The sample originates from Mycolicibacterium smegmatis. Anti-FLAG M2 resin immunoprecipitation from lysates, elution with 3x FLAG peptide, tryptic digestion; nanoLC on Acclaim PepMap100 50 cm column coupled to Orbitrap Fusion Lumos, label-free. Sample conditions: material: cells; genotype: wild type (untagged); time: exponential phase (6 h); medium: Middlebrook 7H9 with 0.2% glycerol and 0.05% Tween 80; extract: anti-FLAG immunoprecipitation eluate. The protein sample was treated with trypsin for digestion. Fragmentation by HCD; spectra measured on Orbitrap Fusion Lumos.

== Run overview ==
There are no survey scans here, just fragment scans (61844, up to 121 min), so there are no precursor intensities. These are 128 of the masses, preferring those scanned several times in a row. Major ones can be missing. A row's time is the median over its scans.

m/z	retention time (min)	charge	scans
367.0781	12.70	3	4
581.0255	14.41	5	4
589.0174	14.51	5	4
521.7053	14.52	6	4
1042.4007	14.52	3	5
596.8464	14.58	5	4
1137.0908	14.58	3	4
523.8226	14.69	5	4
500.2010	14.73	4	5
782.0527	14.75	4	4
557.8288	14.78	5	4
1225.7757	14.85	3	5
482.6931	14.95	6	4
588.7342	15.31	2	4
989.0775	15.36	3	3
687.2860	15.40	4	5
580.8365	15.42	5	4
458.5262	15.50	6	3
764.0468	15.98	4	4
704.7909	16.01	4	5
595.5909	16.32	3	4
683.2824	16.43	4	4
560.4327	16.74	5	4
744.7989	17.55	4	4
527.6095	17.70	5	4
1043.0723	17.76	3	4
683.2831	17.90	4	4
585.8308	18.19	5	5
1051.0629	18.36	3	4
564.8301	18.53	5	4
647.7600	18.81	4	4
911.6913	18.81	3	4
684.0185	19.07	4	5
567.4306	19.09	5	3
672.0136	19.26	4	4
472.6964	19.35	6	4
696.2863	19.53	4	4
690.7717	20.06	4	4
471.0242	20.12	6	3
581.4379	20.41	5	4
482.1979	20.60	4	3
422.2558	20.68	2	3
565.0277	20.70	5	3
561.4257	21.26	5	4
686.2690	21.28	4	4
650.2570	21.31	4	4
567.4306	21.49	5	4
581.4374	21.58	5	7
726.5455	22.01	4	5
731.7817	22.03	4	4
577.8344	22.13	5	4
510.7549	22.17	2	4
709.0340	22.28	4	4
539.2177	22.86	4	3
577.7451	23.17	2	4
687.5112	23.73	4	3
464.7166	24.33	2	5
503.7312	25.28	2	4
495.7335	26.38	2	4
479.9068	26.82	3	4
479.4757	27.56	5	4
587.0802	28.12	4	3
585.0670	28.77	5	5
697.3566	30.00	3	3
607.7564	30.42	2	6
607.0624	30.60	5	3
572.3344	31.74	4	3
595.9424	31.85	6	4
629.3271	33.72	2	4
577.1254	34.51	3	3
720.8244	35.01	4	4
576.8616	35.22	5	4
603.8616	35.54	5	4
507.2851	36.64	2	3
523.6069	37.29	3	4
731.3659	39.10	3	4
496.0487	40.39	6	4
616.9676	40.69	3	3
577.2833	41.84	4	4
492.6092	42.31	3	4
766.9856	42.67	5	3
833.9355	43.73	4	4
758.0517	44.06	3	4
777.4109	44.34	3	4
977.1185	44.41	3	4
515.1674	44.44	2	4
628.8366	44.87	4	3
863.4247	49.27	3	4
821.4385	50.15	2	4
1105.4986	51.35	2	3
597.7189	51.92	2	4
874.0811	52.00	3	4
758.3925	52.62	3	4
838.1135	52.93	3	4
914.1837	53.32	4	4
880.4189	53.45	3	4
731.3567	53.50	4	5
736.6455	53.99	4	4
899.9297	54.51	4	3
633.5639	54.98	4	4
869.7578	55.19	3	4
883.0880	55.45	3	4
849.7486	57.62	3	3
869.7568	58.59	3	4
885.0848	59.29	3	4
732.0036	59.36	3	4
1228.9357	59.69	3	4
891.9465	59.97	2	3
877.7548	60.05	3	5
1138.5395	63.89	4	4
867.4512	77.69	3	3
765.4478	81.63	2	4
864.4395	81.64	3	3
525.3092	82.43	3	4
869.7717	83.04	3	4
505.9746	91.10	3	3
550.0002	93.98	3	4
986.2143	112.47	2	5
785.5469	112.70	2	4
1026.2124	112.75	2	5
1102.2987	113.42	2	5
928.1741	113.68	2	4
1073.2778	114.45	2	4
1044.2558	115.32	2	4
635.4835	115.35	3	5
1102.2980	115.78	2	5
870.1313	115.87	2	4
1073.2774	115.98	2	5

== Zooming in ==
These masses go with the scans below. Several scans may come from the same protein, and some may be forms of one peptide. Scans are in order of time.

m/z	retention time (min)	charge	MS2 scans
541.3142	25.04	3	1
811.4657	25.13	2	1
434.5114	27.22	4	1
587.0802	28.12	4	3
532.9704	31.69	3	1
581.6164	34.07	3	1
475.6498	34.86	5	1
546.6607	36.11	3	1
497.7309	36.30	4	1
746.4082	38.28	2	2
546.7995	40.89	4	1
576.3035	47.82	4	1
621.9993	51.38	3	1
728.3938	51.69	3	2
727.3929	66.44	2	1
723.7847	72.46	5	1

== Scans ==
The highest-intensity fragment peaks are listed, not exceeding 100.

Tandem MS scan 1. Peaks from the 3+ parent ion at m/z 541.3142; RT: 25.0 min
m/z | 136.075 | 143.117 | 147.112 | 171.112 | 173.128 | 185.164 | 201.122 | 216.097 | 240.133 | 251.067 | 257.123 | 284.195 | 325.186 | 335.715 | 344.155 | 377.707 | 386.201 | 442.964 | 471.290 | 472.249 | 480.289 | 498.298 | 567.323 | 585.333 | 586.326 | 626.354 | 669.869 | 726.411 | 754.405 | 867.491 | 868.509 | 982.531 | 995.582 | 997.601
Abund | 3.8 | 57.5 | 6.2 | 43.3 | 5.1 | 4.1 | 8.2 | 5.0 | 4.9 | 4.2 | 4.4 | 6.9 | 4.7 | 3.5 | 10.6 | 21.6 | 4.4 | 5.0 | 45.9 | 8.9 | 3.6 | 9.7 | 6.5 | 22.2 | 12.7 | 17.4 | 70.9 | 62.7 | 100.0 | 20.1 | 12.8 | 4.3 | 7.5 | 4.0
Fragment annotation:
147.112,y1 +K
471.290,y5
754.405,y8 +PAD
377.707,y8^2
867.491,y9 +L
995.582,y10 +K
498.298,y10^2
626.354,y13^2 +GAQ
669.869,y14^2 +S
726.411,y15^2 +I
171.112,b2 +AV
284.195,b3 +I
143.117,a2
173.128,int. IS-28
201.122,int. IS
216.097,int. SGA
257.123,int. GAQ
325.186,int. GPAV
344.155,int. SGAQ
First choice: AVISGAQKLPADGPAVK (confidence 0.99)
From: DNA-binding protein HupB (hup, Q9ZHC5)

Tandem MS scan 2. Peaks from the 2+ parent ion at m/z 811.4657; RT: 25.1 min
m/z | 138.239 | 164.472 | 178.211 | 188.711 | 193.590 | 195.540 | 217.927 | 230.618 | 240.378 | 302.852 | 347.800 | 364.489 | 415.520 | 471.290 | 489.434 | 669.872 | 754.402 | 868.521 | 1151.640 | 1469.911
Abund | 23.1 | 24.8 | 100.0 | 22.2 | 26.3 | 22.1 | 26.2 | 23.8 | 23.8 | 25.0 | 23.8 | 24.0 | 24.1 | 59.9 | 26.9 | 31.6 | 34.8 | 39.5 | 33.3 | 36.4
Same neutral mass as scan 1, in a different charge state and at about the same time. The peaks in common include scan 1's y5, y8 and y14^2.
Fragment annotation:
471.290,y5
754.402,y8 +PAD
669.872,y14^2
868.521,b9
1151.640,b12 +PAD
First choice: AVISGAQKLPADGPAVK (confidence 0.60); or another sequence or form (confidence 0.40)
From: DNA-binding protein HupB (hup, Q9ZHC5), if the peptide is right

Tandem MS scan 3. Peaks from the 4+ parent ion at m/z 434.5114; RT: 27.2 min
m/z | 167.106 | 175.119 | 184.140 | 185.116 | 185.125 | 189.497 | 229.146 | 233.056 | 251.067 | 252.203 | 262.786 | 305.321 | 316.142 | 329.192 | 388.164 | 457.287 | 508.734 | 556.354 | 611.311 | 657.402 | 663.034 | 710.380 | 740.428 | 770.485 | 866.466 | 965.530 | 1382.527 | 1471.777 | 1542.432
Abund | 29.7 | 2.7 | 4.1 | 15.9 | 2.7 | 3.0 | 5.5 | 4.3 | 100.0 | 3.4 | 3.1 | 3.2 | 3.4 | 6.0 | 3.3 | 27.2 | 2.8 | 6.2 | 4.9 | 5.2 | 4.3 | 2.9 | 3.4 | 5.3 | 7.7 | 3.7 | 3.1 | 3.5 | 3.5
Fragment annotation:
457.287,y4
229.146,y4^2
556.354,y5 +V
657.402,y6 +T
770.485,y7 +L
740.428,y15^2
866.466,b10
965.530,b11 +V
First choice: VGVGGDKGPVVLTVPGRK (confidence 0.90)
From: Cell entry (Mce) related family protein (MSMEI_1045, I7F7I0)

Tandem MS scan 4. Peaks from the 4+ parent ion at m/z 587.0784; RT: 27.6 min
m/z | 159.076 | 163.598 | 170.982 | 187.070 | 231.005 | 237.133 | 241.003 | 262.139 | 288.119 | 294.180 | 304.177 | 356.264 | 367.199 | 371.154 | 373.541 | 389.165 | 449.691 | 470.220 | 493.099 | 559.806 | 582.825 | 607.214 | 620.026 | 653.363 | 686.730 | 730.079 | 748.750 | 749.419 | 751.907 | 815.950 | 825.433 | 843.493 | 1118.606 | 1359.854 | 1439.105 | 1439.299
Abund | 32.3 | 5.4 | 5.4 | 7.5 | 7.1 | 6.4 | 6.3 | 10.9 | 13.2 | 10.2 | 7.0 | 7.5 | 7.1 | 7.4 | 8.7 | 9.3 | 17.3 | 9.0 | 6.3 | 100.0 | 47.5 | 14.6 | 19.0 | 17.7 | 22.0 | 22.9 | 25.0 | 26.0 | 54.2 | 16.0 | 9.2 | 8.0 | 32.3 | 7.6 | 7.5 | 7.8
Fragment annotation:
294.180,y2 +FK
1118.606,y10
559.806,y10^2
373.541,y10^3
751.907,y14^2
815.950,y15^2 +K
620.026,y17^3 +KV
686.730,y19^3 +TV
748.750,y21^3 +GE
159.076,b2 +TG
288.119,b3 +E
389.165,b4 +T
843.493,b8
371.154,b4-18
470.220,b5-18
582.825,precursor-17^4
187.070,int. GE
304.177,int. FR
356.264,int. KVK
First choice: TGETVKVKPTSVPAFRPGAQFK (confidence 0.90)
From: DNA-binding protein HupB (hup, Q9ZHC5)

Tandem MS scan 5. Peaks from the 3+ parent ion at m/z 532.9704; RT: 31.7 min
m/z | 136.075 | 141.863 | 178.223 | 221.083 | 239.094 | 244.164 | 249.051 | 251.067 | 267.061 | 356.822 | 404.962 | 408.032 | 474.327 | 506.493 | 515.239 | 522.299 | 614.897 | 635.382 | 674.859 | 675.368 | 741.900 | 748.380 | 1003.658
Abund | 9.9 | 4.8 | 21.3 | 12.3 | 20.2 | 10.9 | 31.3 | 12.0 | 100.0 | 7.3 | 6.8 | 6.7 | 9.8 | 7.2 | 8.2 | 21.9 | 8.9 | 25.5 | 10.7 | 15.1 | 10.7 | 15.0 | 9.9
Fragment annotation:
244.164,y2 +PK
748.380,y8
522.299,b5
635.382,b6 +I
First choice: HASIIILTSGTTGTPK (confidence 0.90)
From: Long-chain-fatty-acid--CoA ligase FadD13 (fadD2, I7G3K8)

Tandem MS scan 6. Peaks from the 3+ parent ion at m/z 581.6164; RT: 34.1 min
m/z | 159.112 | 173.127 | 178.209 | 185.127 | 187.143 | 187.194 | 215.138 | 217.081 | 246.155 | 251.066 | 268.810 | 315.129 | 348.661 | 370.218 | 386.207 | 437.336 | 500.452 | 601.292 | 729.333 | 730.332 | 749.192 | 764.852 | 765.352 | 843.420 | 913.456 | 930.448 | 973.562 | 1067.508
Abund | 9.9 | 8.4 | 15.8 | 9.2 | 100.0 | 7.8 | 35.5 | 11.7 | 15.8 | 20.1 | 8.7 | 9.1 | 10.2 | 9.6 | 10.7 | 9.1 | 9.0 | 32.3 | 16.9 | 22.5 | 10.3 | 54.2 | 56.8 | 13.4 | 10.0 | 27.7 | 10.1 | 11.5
Fragment annotation:
246.155,y2 +AR
601.292,y5 +PEE
730.332,y6 +E
843.420,y7 +I
930.448,y8 +S
1067.508,y9 +H
729.333,y12^2 +NEF
764.852,y13^2 +A
215.138,b2 +TL
187.143,a2
185.127,int. LA
315.129,int. ANE
765.352,y13^2+i
First choice: TLANEFHSIEPEEAR (confidence 0.99)
From: FAD-dependent pyridine nucleotide-disulfide oxidoreductase (MSMEI_3376, I7GBB6)

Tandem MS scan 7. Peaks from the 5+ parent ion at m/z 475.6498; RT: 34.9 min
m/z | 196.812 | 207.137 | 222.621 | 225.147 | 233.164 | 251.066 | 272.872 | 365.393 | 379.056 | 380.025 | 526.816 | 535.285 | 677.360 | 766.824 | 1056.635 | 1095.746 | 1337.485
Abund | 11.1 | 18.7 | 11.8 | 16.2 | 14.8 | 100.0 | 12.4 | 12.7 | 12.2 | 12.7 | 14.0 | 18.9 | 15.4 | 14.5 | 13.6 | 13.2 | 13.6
Fragment annotation: no ion series assigned
First choice: no reliable match

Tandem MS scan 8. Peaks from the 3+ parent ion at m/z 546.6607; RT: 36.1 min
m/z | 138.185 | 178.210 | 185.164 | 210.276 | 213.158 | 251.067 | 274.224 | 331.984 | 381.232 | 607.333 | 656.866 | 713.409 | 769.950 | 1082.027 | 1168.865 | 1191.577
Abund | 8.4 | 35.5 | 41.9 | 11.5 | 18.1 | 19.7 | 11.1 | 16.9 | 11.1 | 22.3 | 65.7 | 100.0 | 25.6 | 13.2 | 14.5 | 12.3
Fragment annotation:
607.333,y11^2
656.866,y12^2 +V
713.409,y13^2 +I
769.950,y14^2 +L
213.158,b2 +VL
185.164,a2
First choice: VLIVSNRDIAPVVSR (confidence 0.90)
From: Spore protein YkvP/CgeB glycosyl transferase-like domain-containing protein (MSMEI_5810, I7FTP4)

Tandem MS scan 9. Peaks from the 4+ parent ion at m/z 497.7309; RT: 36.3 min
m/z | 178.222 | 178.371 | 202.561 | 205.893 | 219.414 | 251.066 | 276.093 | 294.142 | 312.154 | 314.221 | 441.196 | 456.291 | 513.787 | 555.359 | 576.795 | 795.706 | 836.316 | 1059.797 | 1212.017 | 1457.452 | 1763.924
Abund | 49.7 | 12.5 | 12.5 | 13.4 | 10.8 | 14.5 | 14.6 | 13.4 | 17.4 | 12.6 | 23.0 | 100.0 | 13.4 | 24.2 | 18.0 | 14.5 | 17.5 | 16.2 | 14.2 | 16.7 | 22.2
Fragment annotation: no ion series assigned
First choice: not identified

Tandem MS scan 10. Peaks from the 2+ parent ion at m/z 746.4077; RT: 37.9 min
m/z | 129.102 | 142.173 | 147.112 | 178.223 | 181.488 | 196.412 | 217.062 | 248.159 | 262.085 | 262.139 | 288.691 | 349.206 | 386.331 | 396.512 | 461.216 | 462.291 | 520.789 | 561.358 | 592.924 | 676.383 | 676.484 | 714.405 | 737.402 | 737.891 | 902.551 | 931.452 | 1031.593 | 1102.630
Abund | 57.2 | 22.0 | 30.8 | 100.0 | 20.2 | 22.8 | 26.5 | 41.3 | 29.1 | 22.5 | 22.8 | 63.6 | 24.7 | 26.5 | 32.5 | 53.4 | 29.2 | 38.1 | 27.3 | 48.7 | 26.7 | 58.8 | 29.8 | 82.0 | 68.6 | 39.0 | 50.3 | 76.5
Fragment annotation:
147.112,y1 +K
248.159,y2 +T
349.206,y3 +T
462.291,y4 +L
561.358,y5 +V
676.383,y6 +D
902.551,y8 +LI
1031.593,y9 +E
1102.630,y10 +A
262.085,b2 +M[Oxidation]N
461.216,b4 +KA
931.452,b8
129.102,y1-18
714.405,precursor-64^2
737.402,precursor-18^2
737.891,precursor-17^2
First choice: M[Oxidation]NKAELIDVLTTK (confidence 0.99)
From: DNA-binding protein HupB (hup, Q9ZHC5)

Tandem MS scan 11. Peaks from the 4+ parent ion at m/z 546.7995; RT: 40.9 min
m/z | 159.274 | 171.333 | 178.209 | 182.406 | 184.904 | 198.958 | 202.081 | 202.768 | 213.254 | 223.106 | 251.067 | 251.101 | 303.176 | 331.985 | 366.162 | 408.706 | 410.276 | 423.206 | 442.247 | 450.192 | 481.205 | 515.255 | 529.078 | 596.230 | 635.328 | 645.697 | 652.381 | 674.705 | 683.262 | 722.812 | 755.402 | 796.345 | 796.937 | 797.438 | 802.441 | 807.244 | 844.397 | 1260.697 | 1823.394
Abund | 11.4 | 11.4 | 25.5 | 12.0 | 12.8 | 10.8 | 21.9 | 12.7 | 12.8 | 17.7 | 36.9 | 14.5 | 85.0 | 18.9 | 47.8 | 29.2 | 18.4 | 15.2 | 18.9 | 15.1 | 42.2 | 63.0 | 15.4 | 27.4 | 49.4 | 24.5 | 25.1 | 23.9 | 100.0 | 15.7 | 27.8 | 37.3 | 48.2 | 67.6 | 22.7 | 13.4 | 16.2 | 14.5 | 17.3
Fragment annotation:
303.176,y2 +QR
515.255,y4 +PD
635.328,y11^2
796.937,y14^2 +PLL
251.101,b2 +YS
802.441,b7
223.106,a2
797.438,y14^2+i
First choice: YSNVKPLLGEAIRLDPDQR (confidence 0.90)
From: FAD-dependent pyridine nucleotide-disulfide oxidoreductase (MSMEI_3376, I7GBB6)

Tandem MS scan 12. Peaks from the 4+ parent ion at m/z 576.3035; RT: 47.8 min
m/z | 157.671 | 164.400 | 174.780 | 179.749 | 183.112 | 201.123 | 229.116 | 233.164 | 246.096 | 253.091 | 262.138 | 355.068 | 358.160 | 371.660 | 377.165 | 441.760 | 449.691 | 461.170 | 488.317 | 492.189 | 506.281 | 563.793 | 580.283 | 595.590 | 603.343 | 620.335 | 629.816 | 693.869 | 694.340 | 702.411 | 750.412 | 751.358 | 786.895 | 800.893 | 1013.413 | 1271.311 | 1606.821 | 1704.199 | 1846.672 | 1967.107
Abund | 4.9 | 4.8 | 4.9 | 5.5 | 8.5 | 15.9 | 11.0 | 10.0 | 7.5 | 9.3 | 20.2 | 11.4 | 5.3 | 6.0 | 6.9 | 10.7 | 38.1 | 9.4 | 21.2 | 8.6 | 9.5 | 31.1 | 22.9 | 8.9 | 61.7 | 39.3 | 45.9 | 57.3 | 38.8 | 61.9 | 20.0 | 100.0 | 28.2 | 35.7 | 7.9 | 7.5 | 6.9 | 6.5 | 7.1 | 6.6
Fragment annotation:
488.317,y4
603.343,y5 +D
702.411,y6 +V
580.283,b11^2
629.816,b12^2 +V
694.340,b13^2 +E
751.358,b14^2 +N
800.893,b15^2 +V
201.123,int. VE-28
229.116,int. VE
First choice: MGTDRRQATAAVENVVDTIVR (confidence 0.90)
From: DNA-binding protein HupB (hup, Q9ZHC5)

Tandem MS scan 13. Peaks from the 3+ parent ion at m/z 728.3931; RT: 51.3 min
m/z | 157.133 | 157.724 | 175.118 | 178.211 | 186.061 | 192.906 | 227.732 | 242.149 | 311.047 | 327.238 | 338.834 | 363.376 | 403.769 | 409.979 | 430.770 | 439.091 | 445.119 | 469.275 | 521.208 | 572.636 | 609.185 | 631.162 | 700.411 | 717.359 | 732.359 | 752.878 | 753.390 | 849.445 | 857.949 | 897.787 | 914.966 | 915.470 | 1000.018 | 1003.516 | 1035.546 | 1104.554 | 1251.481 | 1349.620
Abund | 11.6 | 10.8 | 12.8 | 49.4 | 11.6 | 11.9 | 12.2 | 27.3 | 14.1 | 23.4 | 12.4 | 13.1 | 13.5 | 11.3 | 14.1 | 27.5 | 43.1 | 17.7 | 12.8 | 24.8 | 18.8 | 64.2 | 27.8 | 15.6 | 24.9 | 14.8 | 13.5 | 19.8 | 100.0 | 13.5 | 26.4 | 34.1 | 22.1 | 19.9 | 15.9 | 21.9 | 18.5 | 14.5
Fragment annotation:
175.118,y1 +R
732.359,y6
1003.516,y9 +GTI
1104.554,y10 +T
717.359,y13^2 +SEL
752.878,y14^2 +A
857.949,y16^2 +PL
914.966,y17^2 +N
1000.018,y19^2 +GL
1035.546,y20^2 +A
242.149,b3 +LAG
469.275,b5 +LN
849.445,y16-17^2
157.133,a2
915.470,y17^2+i
First choice: LAGLNPLASELTGTIGEDQKR (confidence 0.99)
From: Trehalose monomycolate exporter MmpL3 (mmpL3, A0QP27)

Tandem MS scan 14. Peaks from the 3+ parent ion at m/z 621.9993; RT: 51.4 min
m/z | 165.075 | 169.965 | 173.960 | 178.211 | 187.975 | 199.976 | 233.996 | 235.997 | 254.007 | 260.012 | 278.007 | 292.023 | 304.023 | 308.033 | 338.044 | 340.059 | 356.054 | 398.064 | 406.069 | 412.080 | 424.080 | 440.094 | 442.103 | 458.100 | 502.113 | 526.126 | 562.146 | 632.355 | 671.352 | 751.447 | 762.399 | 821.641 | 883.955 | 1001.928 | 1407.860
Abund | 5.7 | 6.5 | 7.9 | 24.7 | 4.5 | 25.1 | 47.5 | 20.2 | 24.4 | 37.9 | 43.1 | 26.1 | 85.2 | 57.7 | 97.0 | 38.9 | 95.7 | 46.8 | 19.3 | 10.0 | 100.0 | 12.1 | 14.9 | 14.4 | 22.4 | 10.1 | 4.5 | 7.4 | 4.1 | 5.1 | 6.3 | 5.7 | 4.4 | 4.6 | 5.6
Fragment annotation: no ion series assigned
First choice: no confident match

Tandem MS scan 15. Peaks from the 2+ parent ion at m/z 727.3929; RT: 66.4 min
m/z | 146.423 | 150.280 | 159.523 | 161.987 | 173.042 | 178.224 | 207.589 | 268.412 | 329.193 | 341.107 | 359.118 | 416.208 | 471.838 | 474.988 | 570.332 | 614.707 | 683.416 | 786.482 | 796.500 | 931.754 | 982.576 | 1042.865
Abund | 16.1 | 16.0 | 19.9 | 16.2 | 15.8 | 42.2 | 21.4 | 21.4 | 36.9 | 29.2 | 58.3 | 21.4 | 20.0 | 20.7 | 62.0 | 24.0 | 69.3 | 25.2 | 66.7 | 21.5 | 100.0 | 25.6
Fragment annotation:
329.193,y3 +GPR
570.332,y6 +GAI
683.416,y7 +L
796.500,y8 +L
982.576,y9 +W
359.118,b3 +END
341.107,b3-18
First choice: ENDIWLLGAIGPR (confidence 0.99)
From: Trehalose monomycolate transport factor A (ttfA, A0QQF4)

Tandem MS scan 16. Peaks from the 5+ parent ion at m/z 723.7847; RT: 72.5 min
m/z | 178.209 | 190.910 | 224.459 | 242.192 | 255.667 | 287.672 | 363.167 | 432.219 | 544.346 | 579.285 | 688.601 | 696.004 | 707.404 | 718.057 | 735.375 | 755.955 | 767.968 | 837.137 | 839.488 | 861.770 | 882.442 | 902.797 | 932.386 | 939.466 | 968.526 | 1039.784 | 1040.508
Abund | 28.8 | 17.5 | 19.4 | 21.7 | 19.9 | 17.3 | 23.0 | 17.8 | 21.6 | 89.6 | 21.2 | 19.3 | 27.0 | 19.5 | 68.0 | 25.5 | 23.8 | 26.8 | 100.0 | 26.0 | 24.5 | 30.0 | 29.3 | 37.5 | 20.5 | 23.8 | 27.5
Fragment annotation:
432.219,y3 +EQR
579.285,y4 +F
735.375,y6 +GV
882.442,y7 +F
939.466,y8 +G
1040.508,y9 +T
363.167,int. TGFG
First choice: QATAAVENVVDTIVRAVHKGDSVTITGFGVFEQR (confidence 0.60); or another sequence or form (confidence 0.40)
From: DNA-binding protein HupB (hup, Q9ZHC5), if the peptide is right

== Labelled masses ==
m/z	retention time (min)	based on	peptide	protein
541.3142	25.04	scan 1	AVISGAQKLPADGPAVK	hup
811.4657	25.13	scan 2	AVISGAQKLPADGPAVK (uncertain)	hup, if the peptide is right
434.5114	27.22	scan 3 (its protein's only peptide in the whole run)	VGVGGDKGPVVLTVPGRK	Cell entry (Mce) related family protein (I7F7I0) (rests on one peptide)
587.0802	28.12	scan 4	TGETVKVKPTSVPAFRPGAQFK	hup
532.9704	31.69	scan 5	HASIIILTSGTTGTPK	fadD2
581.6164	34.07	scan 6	TLANEFHSIEPEEAR	FAD-dependent pyridine nucleotide-disulfide oxidoreductase (I7GBB6)
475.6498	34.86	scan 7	not assigned	-
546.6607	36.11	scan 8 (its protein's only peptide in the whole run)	VLIVSNRDIAPVVSR	Spore protein YkvP/CgeB glycosyl transferase-like domain-containing protein (I7FTP4) (rests on one peptide)
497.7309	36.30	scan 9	not assigned	-
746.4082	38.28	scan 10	M[Oxidation]NKAELIDVLTTK	hup
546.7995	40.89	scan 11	YSNVKPLLGEAIRLDPDQR	FAD-dependent pyridine nucleotide-disulfide oxidoreductase (I7GBB6)
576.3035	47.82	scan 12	MGTDRRQATAAVENVVDTIVR	hup
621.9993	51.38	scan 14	not assigned	-
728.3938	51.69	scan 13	LAGLNPLASELTGTIGEDQKR	mmpL3
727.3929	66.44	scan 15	ENDIWLLGAIGPR	ttfA
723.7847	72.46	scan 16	QATAAVENVVDTIVRAVHKGDSVTITGFGVFEQR (uncertain)	hup, if the peptide is right

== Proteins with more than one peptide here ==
- Scans 1, 4, 10 and 12: 4 peptides of DNA-binding protein HupB (hup, Q9ZHC5). These scans cover residues 1-34 and 65-103 of its 208 residues. Scans 2 and 16 may belong here too.
- Scans 6 and 11: 2 peptides of FAD-dependent pyridine nucleotide-disulfide oxidoreductase (MSMEI_3376, I7GBB6). These scans cover residues 71-89 and 189-203 of its 459 residues.